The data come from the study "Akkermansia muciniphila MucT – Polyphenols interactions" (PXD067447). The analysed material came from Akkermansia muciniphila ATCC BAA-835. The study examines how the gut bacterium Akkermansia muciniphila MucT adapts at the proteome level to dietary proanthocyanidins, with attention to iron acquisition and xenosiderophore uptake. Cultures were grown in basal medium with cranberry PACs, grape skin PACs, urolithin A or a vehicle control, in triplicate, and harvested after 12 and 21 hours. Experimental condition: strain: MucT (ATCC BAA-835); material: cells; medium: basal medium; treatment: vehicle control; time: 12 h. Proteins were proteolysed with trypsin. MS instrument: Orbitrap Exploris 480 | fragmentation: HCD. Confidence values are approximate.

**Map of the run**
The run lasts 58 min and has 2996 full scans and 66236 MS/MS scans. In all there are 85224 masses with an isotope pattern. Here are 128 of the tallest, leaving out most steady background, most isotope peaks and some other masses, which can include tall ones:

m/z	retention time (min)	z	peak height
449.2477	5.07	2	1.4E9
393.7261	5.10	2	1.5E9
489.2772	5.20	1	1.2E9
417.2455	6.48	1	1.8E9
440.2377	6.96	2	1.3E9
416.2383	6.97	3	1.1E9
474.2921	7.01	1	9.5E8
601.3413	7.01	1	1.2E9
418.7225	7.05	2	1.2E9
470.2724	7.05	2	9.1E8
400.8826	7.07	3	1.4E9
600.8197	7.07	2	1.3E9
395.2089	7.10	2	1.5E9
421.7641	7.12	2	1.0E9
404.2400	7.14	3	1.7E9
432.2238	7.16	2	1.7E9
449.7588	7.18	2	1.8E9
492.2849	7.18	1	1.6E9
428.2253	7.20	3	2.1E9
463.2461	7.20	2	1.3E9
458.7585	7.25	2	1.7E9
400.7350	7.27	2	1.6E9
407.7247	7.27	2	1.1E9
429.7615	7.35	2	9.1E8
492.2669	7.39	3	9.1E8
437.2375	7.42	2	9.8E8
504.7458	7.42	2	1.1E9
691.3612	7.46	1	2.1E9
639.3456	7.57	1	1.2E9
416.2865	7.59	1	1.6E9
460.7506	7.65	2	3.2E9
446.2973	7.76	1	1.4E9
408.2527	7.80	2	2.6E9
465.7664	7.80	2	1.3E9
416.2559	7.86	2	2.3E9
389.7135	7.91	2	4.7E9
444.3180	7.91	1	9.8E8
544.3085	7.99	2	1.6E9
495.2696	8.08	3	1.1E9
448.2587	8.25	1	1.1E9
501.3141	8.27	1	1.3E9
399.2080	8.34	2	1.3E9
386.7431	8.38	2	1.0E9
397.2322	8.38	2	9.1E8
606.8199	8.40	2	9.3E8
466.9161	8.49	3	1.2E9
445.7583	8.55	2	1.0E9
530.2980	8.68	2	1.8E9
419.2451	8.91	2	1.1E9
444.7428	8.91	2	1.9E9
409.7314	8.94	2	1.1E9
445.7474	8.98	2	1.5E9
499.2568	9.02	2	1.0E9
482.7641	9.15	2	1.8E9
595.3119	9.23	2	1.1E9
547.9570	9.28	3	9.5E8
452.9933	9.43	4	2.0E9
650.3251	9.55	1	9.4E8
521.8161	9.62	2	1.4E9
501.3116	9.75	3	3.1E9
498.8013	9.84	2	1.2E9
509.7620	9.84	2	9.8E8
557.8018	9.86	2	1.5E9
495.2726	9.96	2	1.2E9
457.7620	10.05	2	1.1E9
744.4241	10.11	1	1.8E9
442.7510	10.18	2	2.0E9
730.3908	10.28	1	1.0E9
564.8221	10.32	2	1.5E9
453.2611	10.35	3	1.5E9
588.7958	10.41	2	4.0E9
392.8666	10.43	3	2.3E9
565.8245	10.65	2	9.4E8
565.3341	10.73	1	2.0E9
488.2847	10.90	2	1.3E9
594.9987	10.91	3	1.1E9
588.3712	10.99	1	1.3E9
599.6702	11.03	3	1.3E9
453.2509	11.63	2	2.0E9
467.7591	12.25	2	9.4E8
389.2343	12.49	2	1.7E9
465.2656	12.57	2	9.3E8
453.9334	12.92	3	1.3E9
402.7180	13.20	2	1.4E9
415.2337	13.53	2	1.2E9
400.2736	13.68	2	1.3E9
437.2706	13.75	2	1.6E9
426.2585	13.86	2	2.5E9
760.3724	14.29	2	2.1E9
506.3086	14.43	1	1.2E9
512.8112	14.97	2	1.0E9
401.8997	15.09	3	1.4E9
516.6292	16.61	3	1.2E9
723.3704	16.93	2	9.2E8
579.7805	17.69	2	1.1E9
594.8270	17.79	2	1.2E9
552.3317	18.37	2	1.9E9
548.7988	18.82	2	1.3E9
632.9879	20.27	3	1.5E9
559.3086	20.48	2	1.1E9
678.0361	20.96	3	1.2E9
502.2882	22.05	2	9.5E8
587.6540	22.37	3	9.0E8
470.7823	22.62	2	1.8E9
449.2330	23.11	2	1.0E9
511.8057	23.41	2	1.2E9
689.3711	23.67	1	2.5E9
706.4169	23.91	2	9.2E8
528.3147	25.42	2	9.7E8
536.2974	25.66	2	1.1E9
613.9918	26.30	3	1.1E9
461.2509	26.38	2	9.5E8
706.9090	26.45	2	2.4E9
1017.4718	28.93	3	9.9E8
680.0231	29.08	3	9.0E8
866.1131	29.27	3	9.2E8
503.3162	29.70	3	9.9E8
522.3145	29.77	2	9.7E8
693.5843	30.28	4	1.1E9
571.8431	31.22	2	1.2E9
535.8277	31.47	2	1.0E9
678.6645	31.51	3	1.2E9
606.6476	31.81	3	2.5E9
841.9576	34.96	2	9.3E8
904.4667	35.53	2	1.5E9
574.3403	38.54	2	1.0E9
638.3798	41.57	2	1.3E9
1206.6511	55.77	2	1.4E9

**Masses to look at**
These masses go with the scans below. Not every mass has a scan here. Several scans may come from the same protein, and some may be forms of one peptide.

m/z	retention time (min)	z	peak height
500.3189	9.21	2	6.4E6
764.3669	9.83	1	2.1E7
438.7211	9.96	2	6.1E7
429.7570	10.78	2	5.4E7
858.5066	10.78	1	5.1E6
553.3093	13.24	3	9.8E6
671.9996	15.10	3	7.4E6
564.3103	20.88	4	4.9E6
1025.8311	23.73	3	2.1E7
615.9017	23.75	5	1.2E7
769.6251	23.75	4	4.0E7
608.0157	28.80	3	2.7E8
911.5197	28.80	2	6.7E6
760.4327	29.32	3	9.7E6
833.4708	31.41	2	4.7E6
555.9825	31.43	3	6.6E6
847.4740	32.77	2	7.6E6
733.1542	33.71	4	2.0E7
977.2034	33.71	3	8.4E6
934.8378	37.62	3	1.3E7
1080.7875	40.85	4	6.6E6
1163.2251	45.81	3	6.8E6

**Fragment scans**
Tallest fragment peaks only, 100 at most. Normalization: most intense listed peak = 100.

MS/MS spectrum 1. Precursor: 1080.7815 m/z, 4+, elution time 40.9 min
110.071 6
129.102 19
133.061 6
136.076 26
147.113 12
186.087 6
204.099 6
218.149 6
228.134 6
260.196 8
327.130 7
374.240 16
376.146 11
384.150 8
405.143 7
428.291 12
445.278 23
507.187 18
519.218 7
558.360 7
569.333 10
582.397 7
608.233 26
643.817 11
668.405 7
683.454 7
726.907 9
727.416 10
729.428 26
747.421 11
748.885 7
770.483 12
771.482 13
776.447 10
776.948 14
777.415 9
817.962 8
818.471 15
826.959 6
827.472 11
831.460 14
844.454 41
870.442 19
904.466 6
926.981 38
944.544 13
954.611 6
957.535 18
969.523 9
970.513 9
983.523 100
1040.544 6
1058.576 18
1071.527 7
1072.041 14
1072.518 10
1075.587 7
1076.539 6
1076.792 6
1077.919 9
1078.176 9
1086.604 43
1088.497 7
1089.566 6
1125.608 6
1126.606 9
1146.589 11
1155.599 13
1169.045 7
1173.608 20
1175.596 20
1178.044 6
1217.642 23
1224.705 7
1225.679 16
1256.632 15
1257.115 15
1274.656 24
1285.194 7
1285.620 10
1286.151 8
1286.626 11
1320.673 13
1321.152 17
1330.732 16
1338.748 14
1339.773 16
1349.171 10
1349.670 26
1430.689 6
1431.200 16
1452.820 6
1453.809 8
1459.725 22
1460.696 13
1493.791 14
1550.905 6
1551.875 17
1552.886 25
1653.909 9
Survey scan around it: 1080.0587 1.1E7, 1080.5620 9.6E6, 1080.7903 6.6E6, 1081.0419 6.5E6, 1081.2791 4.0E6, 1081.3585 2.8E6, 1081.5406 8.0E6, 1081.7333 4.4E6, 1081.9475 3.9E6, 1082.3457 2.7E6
Peaks accounted for:
y1	147.113
y2	260.196
y3	374.240
y4	445.278
y5	558.360
y7	729.428
y8	844.454
y9	957.535
y10	1058.576
y11	1173.608
y12	1274.656
y14	1459.725
y23^2	1178.044
b9	1040.544
b10	1155.599
b11	1286.626
b11^2	643.817
b13^2	748.885
b15^2	870.442
b16^2	926.981
b17^2	983.523
b19^2	1089.566
b21^2	1175.596
b22^2	1257.115
b23^2	1285.620
b24^2	1321.152
b25^2	1349.670
b26^2	1431.200
y1-H2O	129.102
y12-H2O	1256.632
y23-H2O^2	1169.045
y28-NH3^2	1460.696
p-NH3^4	1076.539
internal GQ	186.087
internal NI	228.134
imm(H)	110.071
imm(Y)	136.076
p-NH3^4 isotope	1076.792
Match: AVVDRYKAHDMPLGWLLPN[Deamidated]DGYGAGYGQTDTLDGNIANLK (confidence 90%)

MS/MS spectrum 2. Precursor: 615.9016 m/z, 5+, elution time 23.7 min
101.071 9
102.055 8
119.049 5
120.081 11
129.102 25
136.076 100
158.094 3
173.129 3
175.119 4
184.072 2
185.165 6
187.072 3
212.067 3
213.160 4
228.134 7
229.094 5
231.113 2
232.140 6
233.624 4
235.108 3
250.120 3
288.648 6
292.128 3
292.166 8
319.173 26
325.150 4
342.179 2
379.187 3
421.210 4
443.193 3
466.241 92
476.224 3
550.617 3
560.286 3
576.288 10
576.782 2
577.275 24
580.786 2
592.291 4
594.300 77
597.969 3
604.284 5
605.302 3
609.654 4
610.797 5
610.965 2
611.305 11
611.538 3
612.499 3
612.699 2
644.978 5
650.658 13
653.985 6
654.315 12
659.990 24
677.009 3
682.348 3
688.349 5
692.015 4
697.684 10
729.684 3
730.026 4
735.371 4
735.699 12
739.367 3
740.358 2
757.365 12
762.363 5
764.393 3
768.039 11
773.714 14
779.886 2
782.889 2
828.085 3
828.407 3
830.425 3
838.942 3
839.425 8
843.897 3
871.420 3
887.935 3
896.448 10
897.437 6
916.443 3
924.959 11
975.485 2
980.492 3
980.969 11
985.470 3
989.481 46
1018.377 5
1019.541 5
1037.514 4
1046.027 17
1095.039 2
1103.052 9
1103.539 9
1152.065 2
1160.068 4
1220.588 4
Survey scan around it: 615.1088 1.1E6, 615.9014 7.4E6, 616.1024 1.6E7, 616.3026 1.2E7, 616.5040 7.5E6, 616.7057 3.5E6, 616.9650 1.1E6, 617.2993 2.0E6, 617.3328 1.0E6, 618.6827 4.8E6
Peaks accounted for:
y1	175.119
y2	232.140
y3	319.173
y4	466.241
y4^2	233.624
y5	594.300
y6	757.365
y6^2	379.187
b2	292.166
b3	421.210
b6	764.393
b11	1220.588
b11^2	610.797
b13^2	739.367
b14^2	782.889
b15^2	839.425
b16^2	896.448
b16^3	597.969
b17^2	924.959
b18^2	989.481
b18^3	659.990
b19^2	1046.027
b19^3	697.684
b20^2	1103.052
b20^3	735.699
b21^2	1160.068
b21^3	773.714
y1-NH3	158.094
y5-H2O	576.288
y5-NH3	577.275
y5-H2O^2	288.648
b15-H2O^2	830.425
b16-NH3^2	887.935
b17-NH3^2	916.443
b18-NH3^2	980.969
b19-NH3^2	1037.514
p-NH3^5	612.499
internal GE	187.072
internal LN	228.134
internal NN	229.094
internal FS	235.108
internal YQ	292.128
internal LNN	342.179
imm(Q)	101.071
imm(E)	102.055
imm(F)	120.081
imm(Y)	136.076
p-NH3^5 isotope	612.699
Match: YKESQKDNGGIKESLNGELNNYQFSGR (confidence 99%)

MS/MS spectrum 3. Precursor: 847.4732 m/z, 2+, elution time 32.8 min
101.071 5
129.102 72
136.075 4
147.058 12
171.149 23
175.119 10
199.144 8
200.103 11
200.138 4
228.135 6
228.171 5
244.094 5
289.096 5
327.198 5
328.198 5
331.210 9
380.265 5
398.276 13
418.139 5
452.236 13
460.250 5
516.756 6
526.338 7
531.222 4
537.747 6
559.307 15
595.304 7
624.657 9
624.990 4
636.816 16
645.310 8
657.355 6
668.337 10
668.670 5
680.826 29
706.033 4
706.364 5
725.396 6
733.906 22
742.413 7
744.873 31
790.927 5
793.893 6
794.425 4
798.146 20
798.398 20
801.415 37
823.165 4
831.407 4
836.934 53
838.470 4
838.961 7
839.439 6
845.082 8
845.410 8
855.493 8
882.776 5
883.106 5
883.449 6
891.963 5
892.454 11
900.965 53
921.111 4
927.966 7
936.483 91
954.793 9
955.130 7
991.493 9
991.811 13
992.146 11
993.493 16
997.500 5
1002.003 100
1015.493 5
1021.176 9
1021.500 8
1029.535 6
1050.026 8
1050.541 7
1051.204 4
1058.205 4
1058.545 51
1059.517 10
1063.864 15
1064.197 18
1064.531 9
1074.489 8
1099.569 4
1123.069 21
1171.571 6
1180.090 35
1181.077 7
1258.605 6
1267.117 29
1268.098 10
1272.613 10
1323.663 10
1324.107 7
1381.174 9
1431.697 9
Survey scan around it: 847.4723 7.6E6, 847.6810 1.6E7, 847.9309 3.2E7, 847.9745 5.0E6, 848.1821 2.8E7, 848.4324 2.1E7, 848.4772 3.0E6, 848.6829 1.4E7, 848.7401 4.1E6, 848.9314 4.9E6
Peaks accounted for:
y1	175.119
y4	559.307
y13^2	733.906
y14^2	790.927
b2	228.135
y13-NH3^2	725.396
a2	200.138
p-H2O^2	838.470
p-NH3^2	838.961
Match: INPAAVEVLLDNNRR (confidence 90%)

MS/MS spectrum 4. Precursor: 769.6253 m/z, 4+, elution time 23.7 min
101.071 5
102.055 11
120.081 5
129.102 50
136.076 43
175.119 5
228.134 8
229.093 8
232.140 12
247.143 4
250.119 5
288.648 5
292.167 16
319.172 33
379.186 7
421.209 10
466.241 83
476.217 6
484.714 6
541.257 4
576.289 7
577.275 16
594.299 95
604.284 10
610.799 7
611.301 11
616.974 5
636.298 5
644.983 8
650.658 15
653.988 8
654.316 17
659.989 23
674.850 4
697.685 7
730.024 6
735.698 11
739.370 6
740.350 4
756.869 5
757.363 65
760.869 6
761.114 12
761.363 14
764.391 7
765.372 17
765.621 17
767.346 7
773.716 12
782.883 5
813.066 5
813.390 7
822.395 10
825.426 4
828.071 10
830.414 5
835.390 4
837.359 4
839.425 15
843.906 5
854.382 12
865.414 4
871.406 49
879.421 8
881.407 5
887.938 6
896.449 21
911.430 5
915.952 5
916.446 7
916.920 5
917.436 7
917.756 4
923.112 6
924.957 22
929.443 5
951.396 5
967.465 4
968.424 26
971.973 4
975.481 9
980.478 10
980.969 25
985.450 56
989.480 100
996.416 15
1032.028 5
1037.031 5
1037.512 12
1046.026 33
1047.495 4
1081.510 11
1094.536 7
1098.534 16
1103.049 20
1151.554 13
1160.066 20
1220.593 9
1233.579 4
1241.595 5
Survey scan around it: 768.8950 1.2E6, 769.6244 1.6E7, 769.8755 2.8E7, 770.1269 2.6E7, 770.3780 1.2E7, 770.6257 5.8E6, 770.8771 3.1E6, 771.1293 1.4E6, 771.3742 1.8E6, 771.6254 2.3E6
Same neutral mass as scan 2, at another charge and at about the same time. The peaks in common include scan 2's b21^3, y1, y2, y3, y4, y5, y6 and y6^2.
Peaks accounted for:
y1	175.119
y2	232.140
y3	319.172
y4	466.241
y5	594.299
y6	757.363
y6^2	379.186
y7	871.406
y8	985.450
y9	1098.534
b2	292.167
b3	421.209
b5	636.298
b6	764.391
b7	879.421
b11	1220.593
b11^2	610.799
b12^2	674.850
b13^2	739.370
b14^2	782.883
b15^2	839.425
b16^2	896.449
b17^2	924.957
b17^3	616.974
b18^2	989.480
b18^3	659.989
b19^2	1046.026
b19^3	697.685
b20^2	1103.049
b20^3	735.698
b21^2	1160.066
b21^3	773.716
b22^2	1241.595
b22^3	828.071
y5-H2O	576.289
y5-NH3	577.275
y5-H2O^2	288.648
y7-NH3	854.382
y8-NH3	968.424
y8-NH3^2	484.714
y9-NH3	1081.510
y9-NH3^2	541.257
b15-H2O^2	830.414
b16-NH3^2	887.938
b17-H2O^2	915.952
b17-NH3^2	916.446
b18-H2O^2	980.478
b18-NH3^2	980.969
b19-NH3^2	1037.512
b20-NH3^2	1094.536
b21-NH3^2	1151.554
p-NH3^4	765.372
internal LN	228.134
internal NN	229.093
imm(Q)	101.071
imm(E)	102.055
imm(F)	120.081
imm(Y)	136.076
p-NH3^4 isotope	765.621
Match: YKESQKDNGGIKESLNGELNNYQFSGR (confidence 95%)

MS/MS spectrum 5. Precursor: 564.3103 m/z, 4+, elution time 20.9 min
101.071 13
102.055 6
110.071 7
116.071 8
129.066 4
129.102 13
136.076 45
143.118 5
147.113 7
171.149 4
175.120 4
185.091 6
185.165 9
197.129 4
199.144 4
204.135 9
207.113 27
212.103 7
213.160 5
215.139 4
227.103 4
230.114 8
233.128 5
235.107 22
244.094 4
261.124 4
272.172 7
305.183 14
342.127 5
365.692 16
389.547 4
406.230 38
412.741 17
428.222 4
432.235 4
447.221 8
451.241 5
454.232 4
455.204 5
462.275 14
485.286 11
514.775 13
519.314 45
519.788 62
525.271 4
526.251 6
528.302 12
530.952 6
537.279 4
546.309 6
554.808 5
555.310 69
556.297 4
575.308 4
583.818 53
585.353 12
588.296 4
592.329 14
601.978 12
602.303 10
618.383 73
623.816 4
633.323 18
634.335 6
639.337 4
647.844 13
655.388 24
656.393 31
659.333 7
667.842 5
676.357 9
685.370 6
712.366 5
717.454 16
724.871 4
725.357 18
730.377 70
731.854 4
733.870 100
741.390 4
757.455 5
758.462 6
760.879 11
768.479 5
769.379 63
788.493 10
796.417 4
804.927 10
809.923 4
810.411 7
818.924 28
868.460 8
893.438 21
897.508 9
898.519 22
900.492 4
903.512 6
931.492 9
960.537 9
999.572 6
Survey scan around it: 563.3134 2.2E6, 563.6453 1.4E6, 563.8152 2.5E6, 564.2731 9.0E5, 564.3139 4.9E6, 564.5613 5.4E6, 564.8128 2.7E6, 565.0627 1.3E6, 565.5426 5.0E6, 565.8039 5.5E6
Peaks accounted for:
y1	147.113
y2	204.135
y3	305.183
y4	406.230
y5	519.314
y6	618.383
y7	717.454
y8	788.493
y9	903.512
y10	960.537
b7^2	412.741
b8^2	462.275
b9^2	519.788
b10^2	583.818
b10^3	389.547
b11^2	647.844
b11^3	432.235
b12^2	676.357
b12^3	451.241
b13^2	733.870
b15^2	818.924
b16^2	868.460
y1-H2O	129.102
b10-NH3^2	575.308
b11-NH3^2	639.337
b12-NH3^2	667.842
b13-H2O^2	724.871
b13-NH3^2	725.357
b14-NH3^2	760.879
b15-H2O^2	809.923
b15-NH3^2	810.411
internal VV-CO	171.149
internal VI-CO	185.165
internal PV	197.129
internal VV	199.144
internal VI	213.160
internal IT	215.139
internal DQ	244.094
imm(Q)	101.071
Match: RPVSRLDVDQQGDAVVITTGK (confidence 99%)

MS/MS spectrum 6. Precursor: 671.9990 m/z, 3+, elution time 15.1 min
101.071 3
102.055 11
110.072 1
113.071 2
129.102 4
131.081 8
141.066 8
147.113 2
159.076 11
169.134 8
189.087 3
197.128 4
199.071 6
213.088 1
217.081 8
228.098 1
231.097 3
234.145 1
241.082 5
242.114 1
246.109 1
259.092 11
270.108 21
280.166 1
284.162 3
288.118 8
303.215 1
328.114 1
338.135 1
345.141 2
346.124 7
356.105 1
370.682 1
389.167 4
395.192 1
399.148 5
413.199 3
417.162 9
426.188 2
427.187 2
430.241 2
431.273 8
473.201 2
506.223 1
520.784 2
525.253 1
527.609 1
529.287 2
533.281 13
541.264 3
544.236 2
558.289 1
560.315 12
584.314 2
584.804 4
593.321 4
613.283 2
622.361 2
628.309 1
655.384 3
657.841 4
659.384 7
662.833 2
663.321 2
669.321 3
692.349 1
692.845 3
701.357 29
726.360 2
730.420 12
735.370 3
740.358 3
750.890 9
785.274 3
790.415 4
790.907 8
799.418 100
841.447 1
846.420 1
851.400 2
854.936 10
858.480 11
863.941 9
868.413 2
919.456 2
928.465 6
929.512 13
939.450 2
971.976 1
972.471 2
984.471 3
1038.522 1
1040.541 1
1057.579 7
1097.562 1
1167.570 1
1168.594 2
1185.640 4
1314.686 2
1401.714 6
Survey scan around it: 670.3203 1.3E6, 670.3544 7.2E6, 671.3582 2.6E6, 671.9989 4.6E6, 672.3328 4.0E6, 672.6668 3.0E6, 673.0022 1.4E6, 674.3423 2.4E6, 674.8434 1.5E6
Peaks accounted for:
y1	147.113
y2	303.215
y4	431.273
y5	560.315
y6	659.384
y7	730.420
y8	858.480
y9	929.512
y10	1057.579
y10^2	529.287
y11	1185.640
y11^2	593.321
y12	1314.686
y12^2	657.841
y13	1401.714
y13^2	701.357
y14^2	750.890
y15^2	799.418
y16^2	863.941
y17^2	928.465
y18^2	971.976
b2	159.076
b3	288.118
b4	417.162
b6	613.283
y1-H2O	129.102
y8-NH3	841.447
y10-NH3	1040.541
y11-H2O^2	584.314
y11-NH3^2	584.804
y13-H2O^2	692.349
y13-NH3^2	692.845
y15-H2O^2	790.415
y15-NH3^2	790.907
y16-H2O^2	854.936
y17-H2O^2	919.456
b2-H2O	141.066
b3-H2O	270.108
b4-H2O	399.148
a2	131.081
a4	389.167
internal PV-CO	169.134
internal SE-CO	189.087
internal PV	197.128
internal SE-H2O	199.071
internal SE	217.081
internal EE-CO	231.097
internal EE-H2O	241.082
internal EE	259.092
internal PVS	284.162
internal SEE-H2O	328.114
internal SEQ	345.141
internal SEE	346.124
internal SEQQ	473.201
internal PVSEQ	541.264
internal PVSEQQ	669.321
imm(Q)	101.071
imm(E)	102.055
y18^2 isotope	972.471
Match: ASEEPVSEQQAQAVEGARK (confidence 99%)

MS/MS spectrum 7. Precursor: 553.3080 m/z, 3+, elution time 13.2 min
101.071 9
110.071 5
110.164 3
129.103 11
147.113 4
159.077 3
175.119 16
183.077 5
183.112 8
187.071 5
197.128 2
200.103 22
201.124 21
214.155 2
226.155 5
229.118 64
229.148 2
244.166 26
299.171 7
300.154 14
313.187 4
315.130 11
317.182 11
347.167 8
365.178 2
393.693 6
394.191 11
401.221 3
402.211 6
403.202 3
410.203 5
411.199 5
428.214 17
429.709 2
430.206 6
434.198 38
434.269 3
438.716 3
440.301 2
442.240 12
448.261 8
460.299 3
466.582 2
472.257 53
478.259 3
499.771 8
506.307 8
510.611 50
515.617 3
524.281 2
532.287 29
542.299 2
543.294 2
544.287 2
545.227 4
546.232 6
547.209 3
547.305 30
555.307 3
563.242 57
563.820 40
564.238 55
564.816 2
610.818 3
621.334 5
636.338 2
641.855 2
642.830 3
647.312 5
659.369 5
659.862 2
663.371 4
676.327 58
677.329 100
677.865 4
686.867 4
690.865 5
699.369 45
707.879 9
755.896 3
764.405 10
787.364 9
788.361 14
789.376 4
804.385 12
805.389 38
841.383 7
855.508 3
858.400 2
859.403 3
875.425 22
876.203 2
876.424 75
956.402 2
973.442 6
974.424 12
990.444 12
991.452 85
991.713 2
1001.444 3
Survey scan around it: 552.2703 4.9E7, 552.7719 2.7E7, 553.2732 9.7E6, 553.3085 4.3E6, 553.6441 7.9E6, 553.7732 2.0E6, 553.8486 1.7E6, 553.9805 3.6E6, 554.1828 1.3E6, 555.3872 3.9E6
Peaks accounted for:
y1	147.113
y2	244.166
y8	855.508
y9^2	506.307
y10^2	563.820
y11^2	621.334
y13^3	515.617
b4	532.287
b5	647.312
b6^2	402.211
b12^2	707.879
y1-H2O	129.103
y2-H2O	226.155
y10-NH3^2	555.307
y12-NH3^2	690.865
y13-NH3^2	764.405
b11-NH3^2	641.855
b12-NH3^2	699.369
p-H2O^3	547.305
Match: IFRDDRGGIIRDPK (confidence 90%)
Probably mixed in: IDAQLESGDR (2+), giving y1 175.119, b2 229.118, b3 300.154, y3 347.167, b4 428.214, y4 434.198, y5 563.242, y6 676.327, y7 804.385, y8 875.425, y9 990.444

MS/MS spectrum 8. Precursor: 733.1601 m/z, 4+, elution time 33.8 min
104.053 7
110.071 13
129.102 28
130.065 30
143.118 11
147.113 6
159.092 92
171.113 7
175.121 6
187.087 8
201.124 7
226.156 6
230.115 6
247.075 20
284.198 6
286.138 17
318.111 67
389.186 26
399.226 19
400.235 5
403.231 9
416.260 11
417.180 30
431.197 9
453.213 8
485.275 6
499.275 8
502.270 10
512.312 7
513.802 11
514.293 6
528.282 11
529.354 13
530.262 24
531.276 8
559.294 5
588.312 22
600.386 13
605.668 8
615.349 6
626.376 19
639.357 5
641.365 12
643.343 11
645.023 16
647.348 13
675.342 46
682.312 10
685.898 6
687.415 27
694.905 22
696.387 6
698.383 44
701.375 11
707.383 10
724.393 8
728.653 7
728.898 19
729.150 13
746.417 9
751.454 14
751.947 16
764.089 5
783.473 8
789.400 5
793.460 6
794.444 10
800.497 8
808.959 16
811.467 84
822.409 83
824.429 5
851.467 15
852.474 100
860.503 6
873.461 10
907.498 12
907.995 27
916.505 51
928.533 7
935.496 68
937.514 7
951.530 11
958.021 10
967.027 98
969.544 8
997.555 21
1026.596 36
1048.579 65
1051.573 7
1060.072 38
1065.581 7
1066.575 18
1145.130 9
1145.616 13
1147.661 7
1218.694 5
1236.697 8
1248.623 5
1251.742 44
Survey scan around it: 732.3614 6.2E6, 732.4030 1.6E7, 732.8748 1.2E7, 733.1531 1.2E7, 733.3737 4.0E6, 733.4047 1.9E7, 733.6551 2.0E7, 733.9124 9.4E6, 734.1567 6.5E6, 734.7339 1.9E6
Peaks accounted for:
y1	175.121
y3	416.260
y4	529.354
y5	600.386
y6	687.415
y7	800.497
y9	1026.596
y9^2	513.802
y11	1251.742
y11^2	626.376
y12^2	694.905
y13^2	751.454
y14^2	808.959
y15^2	852.474
y16^2	916.505
y17^2	967.027
y17^3	645.023
y18^2	1060.072
y20^2	1145.130
b5	528.282
b6	641.365
b7	698.383
b8	811.467
b9	997.555
b9^2	499.275
y4-NH3	512.312
y7-NH3	783.473
y12-H2O^2	685.898
y16-H2O^2	907.498
y16-NH3^2	907.995
y17-H2O^2	958.021
y18-NH3^2	1051.573
b8-H2O	793.460
b8-NH3	794.444
p-H2O^4	728.653
p-NH3^4	728.898
internal IG-CO	143.118
internal IG	171.113
internal IS	201.124
internal PK	226.156
internal TQ	230.115
internal IGL	284.198
internal GVE	286.138
internal GVEI	399.226
internal SDLH	453.213
imm(H)	110.071
imm(W)	159.092
p-NH3^4 isotope	729.150
Match: KNGVEIGLWTQSDLHPKPEISALLQR (confidence 90%)
Probably mixed in: MDAVLLFSGQGAQK (2+), giving y1 147.113, b2 247.075, b3 318.111, y4 403.231, b4 417.180, b5 530.262, y6 588.312, y7 675.342, y8 822.409, y9 935.496, y10 1048.579, y12 1218.694

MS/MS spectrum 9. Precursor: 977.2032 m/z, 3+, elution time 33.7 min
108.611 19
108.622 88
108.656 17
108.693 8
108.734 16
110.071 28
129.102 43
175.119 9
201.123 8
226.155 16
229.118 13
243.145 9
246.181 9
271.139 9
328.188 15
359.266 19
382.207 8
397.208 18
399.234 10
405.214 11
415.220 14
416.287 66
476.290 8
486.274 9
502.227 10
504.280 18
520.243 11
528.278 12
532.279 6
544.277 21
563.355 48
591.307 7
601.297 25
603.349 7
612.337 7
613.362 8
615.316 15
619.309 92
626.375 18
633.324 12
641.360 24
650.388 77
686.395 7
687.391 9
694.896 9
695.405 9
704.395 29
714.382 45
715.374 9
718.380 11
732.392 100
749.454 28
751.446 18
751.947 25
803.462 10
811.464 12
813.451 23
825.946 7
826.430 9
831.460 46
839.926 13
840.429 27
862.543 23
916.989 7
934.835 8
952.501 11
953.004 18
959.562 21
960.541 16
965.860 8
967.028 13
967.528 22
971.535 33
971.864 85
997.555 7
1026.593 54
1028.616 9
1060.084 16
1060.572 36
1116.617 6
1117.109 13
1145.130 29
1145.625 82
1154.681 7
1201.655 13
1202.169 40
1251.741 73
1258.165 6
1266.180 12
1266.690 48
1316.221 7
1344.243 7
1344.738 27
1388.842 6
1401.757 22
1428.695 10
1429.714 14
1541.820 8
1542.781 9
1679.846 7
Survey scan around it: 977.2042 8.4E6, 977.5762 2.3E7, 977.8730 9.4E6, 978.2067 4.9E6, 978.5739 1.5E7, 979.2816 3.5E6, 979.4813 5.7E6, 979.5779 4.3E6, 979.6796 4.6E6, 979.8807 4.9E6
The same neutral mass as scan 8, in a different charge state and at about the same time. Shared peaks include scan 8's y9, y11, y11^2, y12^2, y13^2, y17^2, y18^2 and y20^2.
Peaks accounted for:
y1	175.119
y9	1026.593
y10	1154.681
y11	1251.741
y11^2	626.375
y12^2	694.896
y13^2	751.446
y17^2	967.028
y18^2	1060.084
y19^2	1116.617
y20^2	1145.130
y21^2	1201.655
y22^2	1266.180
y24^2	1344.243
b2	243.145
b4	399.234
b5	528.278
b6	641.360
b8	811.464
b9	997.555
b13	1428.695
b14	1541.820
b15^2	839.926
b17^2	952.501
y12-NH3^2	686.395
b4-NH3	382.207
a6	613.362
p-NH3^3	971.535
internal NGV	271.139
imm(H)	110.071
y13^2 isotope	751.947
b15^2 isotope	840.429
b17^2 isotope	953.004
y17^2 isotope	967.528
p-NH3^3 isotope	971.864
Match: KNGVEIGLWTQSDLHPKPEISALLQR (confidence 99%)

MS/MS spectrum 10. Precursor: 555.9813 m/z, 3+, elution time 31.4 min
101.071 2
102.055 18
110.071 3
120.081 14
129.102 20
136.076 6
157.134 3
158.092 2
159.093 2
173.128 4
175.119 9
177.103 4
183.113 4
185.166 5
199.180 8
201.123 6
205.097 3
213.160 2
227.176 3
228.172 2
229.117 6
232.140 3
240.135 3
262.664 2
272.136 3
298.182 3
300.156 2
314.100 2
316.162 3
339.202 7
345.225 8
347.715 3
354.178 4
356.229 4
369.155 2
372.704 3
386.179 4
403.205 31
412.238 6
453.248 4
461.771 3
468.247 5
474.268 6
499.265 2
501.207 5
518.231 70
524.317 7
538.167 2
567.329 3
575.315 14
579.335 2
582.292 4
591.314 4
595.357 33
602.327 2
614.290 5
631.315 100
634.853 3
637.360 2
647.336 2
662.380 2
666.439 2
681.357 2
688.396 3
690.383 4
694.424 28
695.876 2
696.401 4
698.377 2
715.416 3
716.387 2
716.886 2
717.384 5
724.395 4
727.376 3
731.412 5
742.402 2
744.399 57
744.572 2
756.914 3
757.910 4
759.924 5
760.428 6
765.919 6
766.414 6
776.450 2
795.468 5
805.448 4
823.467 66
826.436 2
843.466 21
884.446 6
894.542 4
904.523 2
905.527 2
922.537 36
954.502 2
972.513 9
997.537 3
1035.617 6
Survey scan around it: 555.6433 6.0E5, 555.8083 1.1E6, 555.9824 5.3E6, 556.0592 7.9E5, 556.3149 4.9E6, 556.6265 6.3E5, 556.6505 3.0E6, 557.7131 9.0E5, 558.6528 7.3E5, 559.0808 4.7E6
Peaks accounted for:
y1	175.119
y3	403.205
y4	518.231
y5	631.315
y5^2	316.162
y6	744.399
y6^2	372.704
y7	843.466
y8	972.513
b3	356.229
b5	524.317
b5^2	262.664
b6	595.357
b6^2	298.182
b7	694.424
b7^2	347.715
b8	823.467
b8^2	412.238
b9	922.537
b9^2	461.771
b10	1035.617
y1-NH3	158.092
y2-NH3	272.136
y3-NH3	386.179
y4-NH3	501.207
y5-NH3	614.290
y6-NH3	727.376
y7-NH3	826.436
y8-H2O	954.502
y12-NH3^2	647.336
b3-NH3	339.202
b8-H2O	805.448
b9-H2O	904.523
a8	795.468
a9	894.542
internal VL-CO	185.166
internal LL-CO	199.180
internal VE-CO	201.123
internal VL	213.160
internal LL	227.176
internal VE	229.117
internal PAA	240.135
internal AVE	300.156
internal NPAA	354.178
internal PAAVE	468.247
imm(E)	102.055
b9-H2O isotope	905.527
Match: KINPAAVEVLLDNNR (confidence 99%)

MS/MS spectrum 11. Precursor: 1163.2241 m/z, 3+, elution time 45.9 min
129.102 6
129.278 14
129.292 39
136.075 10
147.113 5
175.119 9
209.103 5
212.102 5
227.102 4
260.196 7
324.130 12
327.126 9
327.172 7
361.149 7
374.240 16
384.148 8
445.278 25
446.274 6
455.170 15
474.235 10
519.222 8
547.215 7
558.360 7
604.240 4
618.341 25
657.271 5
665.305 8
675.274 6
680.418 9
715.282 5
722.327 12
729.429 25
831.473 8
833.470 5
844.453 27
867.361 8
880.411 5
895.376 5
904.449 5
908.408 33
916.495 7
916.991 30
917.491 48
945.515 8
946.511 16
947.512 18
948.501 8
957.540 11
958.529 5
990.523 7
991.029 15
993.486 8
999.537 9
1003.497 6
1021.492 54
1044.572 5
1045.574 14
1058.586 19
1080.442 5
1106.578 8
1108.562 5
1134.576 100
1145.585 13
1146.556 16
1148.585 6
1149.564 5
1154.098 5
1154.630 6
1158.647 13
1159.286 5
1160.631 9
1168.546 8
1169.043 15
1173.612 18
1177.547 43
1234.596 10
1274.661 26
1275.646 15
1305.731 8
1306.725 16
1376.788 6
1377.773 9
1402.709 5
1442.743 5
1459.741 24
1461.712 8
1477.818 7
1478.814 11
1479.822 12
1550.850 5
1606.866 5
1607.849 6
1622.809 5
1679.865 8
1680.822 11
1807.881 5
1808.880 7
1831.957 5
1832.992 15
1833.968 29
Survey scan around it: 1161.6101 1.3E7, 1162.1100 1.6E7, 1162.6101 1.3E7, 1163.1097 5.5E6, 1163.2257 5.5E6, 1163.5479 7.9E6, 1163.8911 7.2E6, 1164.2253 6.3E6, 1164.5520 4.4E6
Relative to scan 1, this peptide measures about 832.45 Da lighter. Shared peaks include scan 1's y5, y7, y8, y9, y10, y11, y12 and y14.
Peaks accounted for:
y1	147.113
y2	260.196
y3	374.240
y4	445.278
y5	558.360
y7	729.429
y8	844.453
y9	957.540
y10	1058.586
y11	1173.612
y12	1274.661
y13	1402.709
y14	1459.741
y15	1622.809
y18	1807.881
y18^2	904.449
y23^2	1177.547
b2	209.103
b3	324.130
b4	455.170
b6	665.305
b7	722.327
b8	908.408
b9	1021.492
b10	1134.576
y1-H2O	129.102
y23-H2O^2	1168.546
y23-NH3^2	1169.043
a8	880.411
a10	1106.578
internal PN	212.102
internal PNDG	384.148
internal PNDGY	547.215
internal PNDGYG	604.240
internal PLGWLL	680.418
imm(Y)	136.075
y18 isotope	1808.880
Match: AHDMPLGWLLPNDGYGAGYGQTDTLDGNIANLK (confidence 99%)

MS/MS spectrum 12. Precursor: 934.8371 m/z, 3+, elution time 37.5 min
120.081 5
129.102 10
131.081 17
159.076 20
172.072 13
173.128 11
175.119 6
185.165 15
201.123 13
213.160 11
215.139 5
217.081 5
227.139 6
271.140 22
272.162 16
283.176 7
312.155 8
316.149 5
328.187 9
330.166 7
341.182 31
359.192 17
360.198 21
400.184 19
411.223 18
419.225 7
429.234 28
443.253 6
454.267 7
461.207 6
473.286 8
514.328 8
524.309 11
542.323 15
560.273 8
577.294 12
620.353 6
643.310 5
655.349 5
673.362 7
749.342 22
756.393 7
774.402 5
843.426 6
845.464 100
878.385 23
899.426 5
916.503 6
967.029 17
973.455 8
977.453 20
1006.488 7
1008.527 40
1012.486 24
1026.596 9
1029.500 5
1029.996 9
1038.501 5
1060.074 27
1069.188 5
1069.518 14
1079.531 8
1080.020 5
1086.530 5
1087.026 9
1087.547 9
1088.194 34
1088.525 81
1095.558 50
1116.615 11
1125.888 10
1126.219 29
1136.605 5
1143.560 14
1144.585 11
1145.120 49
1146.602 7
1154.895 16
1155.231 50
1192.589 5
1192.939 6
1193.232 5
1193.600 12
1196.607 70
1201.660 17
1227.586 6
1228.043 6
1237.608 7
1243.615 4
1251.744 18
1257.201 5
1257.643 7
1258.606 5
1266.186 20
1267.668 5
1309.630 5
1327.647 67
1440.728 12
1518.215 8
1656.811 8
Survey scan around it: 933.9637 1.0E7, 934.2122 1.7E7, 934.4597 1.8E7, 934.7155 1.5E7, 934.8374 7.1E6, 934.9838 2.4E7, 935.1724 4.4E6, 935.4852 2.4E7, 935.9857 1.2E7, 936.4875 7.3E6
Peaks accounted for:
y1	175.119
y9	1026.596
y11	1251.744
y16^2	916.503
y17^2	967.029
y18^2	1060.074
y19^2	1116.615
y20^2	1145.120
y21^2	1201.660
y22^2	1266.186
b2	172.072
b3	271.140
b4	400.184
y20-NH3^2	1136.605
Match: NGVEIGLWTQSDLHPKPEISALLQR picked at isotope +1 (confidence 99%)

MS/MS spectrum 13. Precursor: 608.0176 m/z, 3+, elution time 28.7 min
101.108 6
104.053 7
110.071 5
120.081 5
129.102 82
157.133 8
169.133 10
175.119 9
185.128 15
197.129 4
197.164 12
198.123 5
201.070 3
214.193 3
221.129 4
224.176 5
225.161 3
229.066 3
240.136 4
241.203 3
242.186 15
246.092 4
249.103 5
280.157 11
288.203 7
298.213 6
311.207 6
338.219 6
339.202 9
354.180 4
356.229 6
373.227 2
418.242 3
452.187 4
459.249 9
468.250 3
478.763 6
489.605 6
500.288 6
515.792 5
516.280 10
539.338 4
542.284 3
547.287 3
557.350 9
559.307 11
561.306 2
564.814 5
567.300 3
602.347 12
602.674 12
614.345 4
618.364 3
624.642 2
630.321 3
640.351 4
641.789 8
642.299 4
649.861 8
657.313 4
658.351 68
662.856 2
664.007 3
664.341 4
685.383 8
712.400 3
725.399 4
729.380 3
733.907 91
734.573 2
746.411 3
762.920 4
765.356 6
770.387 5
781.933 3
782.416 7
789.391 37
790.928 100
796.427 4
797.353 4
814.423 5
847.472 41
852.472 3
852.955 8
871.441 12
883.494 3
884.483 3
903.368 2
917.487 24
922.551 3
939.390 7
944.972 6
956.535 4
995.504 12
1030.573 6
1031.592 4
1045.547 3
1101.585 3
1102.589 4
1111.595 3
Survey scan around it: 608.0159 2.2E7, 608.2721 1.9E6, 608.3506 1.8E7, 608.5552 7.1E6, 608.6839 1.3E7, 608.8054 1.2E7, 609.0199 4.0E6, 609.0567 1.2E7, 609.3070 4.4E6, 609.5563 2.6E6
Compared with scan 3, this peptide measures about 128.10 Da heavier. Shared peaks include that scan's y1, y4, y13^2 and y14^2. Shifted by that mass: that scan's b2 to 356.229 (b3 here).
Peaks accounted for:
y1	175.119
y4	559.307
y4^2	280.157
y8^2	500.288
y9^2	564.814
y10^2	614.345
y11^2	649.861
y12^2	685.383
y13^2	733.907
y13^3	489.605
y14^2	790.928
y15^2	847.472
b2	242.186
b3	356.229
b14^2	746.411
y4-NH3	542.284
y5-NH3	657.313
y6-NH3	770.387
y9-NH3	1111.595
y13-NH3^2	725.399
y14-NH3^2	782.416
b2-H2O	224.176
b2-NH3	225.161
b3-H2O	338.219
b3-NH3	339.202
a1	101.108
a2	214.193
internal PAA	240.136
internal NPAA	354.180
Match: KINPAAVEVLLDNNRR (confidence 99%)

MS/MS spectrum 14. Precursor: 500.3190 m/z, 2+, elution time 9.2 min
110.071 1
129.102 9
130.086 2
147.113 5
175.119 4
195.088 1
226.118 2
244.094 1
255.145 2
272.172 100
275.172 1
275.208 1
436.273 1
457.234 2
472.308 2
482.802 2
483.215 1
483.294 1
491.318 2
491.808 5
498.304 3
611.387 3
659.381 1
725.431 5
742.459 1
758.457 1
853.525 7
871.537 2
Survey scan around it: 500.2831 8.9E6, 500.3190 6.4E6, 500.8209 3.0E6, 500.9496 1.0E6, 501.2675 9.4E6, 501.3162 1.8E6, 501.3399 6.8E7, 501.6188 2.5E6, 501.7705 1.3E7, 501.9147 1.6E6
Peaks accounted for:
y1	147.113
y2	275.208
b4	498.304
b5	611.387
b6	725.431
b7	853.525
y1-H2O	129.102
y1-NH3	130.086
p-H2O^2	491.318
p-NH3^2	491.808
Match: VRIEINKK (confidence 99%)

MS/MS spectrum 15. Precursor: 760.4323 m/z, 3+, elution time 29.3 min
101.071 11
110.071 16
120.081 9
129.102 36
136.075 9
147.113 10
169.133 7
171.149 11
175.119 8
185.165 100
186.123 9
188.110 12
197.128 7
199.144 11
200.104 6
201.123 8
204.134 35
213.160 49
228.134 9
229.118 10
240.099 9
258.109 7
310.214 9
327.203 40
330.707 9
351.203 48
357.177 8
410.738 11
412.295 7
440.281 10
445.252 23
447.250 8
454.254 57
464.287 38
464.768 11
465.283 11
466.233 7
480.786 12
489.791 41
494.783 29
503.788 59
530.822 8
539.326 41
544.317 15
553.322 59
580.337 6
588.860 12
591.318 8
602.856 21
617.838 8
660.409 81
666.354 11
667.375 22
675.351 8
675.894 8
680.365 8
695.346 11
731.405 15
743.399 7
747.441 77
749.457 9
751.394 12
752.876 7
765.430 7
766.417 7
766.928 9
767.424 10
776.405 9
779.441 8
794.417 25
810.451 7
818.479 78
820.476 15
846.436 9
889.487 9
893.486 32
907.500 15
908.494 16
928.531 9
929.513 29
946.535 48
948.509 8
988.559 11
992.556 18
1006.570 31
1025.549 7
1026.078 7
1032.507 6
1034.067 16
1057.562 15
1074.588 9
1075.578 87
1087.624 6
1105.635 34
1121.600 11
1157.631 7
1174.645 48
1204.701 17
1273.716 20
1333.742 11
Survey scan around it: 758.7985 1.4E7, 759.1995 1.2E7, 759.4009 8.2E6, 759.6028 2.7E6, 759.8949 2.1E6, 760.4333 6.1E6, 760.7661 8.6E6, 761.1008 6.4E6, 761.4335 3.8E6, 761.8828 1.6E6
Peaks accounted for:
y1	147.113
y2	204.134
y3	351.203
y4	464.287
y6	660.409
y6^2	330.707
y7	747.441
y8	818.479
y9	946.535
y10	1075.578
y11	1174.645
y12	1273.716
y19^2	1034.067
b2	213.160
b3	327.203
b7^2	410.738
b8	907.500
b8^2	454.254
b9	1006.570
b9^2	503.788
b10	1105.635
b10^2	553.322
b11	1204.701
b11^2	602.856
b12	1333.742
b12^2	667.375
b13^2	731.405
b14^2	766.928
b17^2	908.494
y1-H2O	129.102
y2-H2O	186.123
y9-H2O	928.531
y9-NH3	929.513
y9-H2O^2	464.768
y10-H2O	1057.562
y11-NH3	1157.631
y19-NH3^2	1025.549
b8-H2O	889.487
b8-H2O^2	445.252
b9-H2O	988.559
b9-H2O^2	494.783
b10-H2O	1087.624
b10-H2O^2	544.317
a2	185.165
internal PV-CO	169.133
internal VV-CO	171.149
internal PV	197.128
internal VV	199.144
internal QA	200.104
internal VE-CO	201.123
internal IN	228.134
internal VE	229.118
internal EQ-H2O	240.099
internal EQ	258.109
internal PVL	310.214
internal VEQ	357.177
imm(Q)	101.071
imm(H)	110.071
imm(F)	120.081
b14^2 isotope	767.424
Match: VINLKDHSVVVEQASPVLFGK (confidence 99%)

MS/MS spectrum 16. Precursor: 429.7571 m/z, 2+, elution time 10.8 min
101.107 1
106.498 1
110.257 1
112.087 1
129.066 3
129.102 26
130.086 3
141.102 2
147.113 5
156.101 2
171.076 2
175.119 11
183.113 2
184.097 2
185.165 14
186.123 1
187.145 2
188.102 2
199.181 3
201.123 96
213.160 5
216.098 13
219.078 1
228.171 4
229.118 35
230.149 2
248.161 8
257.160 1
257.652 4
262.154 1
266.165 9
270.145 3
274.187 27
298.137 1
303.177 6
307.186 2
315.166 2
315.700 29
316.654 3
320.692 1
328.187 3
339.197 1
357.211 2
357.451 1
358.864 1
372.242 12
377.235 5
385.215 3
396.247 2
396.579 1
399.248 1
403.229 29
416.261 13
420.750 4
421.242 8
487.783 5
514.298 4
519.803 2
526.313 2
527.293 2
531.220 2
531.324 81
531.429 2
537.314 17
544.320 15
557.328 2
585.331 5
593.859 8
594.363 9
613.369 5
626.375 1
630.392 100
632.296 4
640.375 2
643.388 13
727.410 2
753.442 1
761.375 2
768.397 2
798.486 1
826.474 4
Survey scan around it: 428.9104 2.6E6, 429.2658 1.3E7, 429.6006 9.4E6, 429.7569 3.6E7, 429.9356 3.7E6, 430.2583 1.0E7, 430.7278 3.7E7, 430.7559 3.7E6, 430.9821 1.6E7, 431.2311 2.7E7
Peaks accounted for:
y1	175.119
y2	274.187
y3	403.229
y4	531.324
y4^2	266.165
y5	630.392
y5^2	315.700
y6^2	372.242
b2	229.118
b3	328.187
y2-NH3	257.160
y3-H2O	385.215
y4-NH3	514.298
y4-NH3^2	257.652
y5-NH3	613.369
y5-NH3^2	307.186
a2	201.123
p-H2O^2	420.750
p-NH3^2	421.242
internal IV-CO	185.165
internal IV	213.160
internal VK	228.171
internal VKE	357.211
imm(K)	101.107
imm(R-NH3)	112.087
Match: DIVKEVR (confidence 99%)

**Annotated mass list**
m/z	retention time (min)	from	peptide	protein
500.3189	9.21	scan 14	VRIEINKK	Glycoside hydrolase family 31 (B2UQU9)
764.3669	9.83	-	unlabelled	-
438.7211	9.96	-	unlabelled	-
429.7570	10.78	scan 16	DIVKEVR	Glycoside hydrolase family 31 (B2UQU9)
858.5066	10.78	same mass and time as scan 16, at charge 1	DIVKEVR	Glycoside hydrolase family 31 (B2UQU9)
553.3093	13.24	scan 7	IFRDDRGGIIRDPK	Glycoside hydrolase family 31 (B2UQU9)
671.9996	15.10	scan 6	ASEEPVSEQQAQAVEGARK	Glycoside hydrolase family 31 (B2UQU9)
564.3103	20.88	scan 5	RPVSRLDVDQQGDAVVITTGK	Glycoside hydrolase family 31 (B2UQU9)
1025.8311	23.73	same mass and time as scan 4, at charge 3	YKESQKDNGGIKESLNGELNNYQFSGR	Glycoside hydrolase family 31 (B2UQU9)
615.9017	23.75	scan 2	YKESQKDNGGIKESLNGELNNYQFSGR	Glycoside hydrolase family 31 (B2UQU9)
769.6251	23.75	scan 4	YKESQKDNGGIKESLNGELNNYQFSGR	Glycoside hydrolase family 31 (B2UQU9)
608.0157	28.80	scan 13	KINPAAVEVLLDNNRR	Glycoside hydrolase family 31 (B2UQU9)
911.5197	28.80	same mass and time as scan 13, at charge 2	KINPAAVEVLLDNNRR	Glycoside hydrolase family 31 (B2UQU9)
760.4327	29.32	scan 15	VINLKDHSVVVEQASPVLFGK	Glycoside hydrolase family 31 (B2UQU9)
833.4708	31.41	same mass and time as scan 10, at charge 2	KINPAAVEVLLDNNR	Glycoside hydrolase family 31 (B2UQU9)
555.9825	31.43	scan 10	KINPAAVEVLLDNNR	Glycoside hydrolase family 31 (B2UQU9)
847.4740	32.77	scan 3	INPAAVEVLLDNNRR	Glycoside hydrolase family 31 (B2UQU9)
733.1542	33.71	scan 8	KNGVEIGLWTQSDLHPKPEISALLQR	Glycoside hydrolase family 31 (B2UQU9)
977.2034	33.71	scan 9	KNGVEIGLWTQSDLHPKPEISALLQR	Glycoside hydrolase family 31 (B2UQU9)
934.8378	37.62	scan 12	NGVEIGLWTQSDLHPKPEISALLQR picked at isotope +1	Glycoside hydrolase family 31 (B2UQU9)
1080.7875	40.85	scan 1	AVVDRYKAHDMPLGWLLPN[Deamidated]DGYGAGYGQTDTLDGNIANLK	Glycoside hydrolase family 31 (B2UQU9)
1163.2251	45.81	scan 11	AHDMPLGWLLPNDGYGAGYGQTDTLDGNIANLK	Glycoside hydrolase family 31 (B2UQU9)

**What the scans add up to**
- Scans 1, 2, 3, 4, 5, 6, 7, 8, 9, 10, 11, 12, 13, 14, 15 and 16: 14 peptides of Glycoside hydrolase family 31 (Amuc_1008, B2UQU9). These scans cover residues 31-64, 77-90, 104-132, 138-158, 307-373 and 381-413 of its 1311 residues.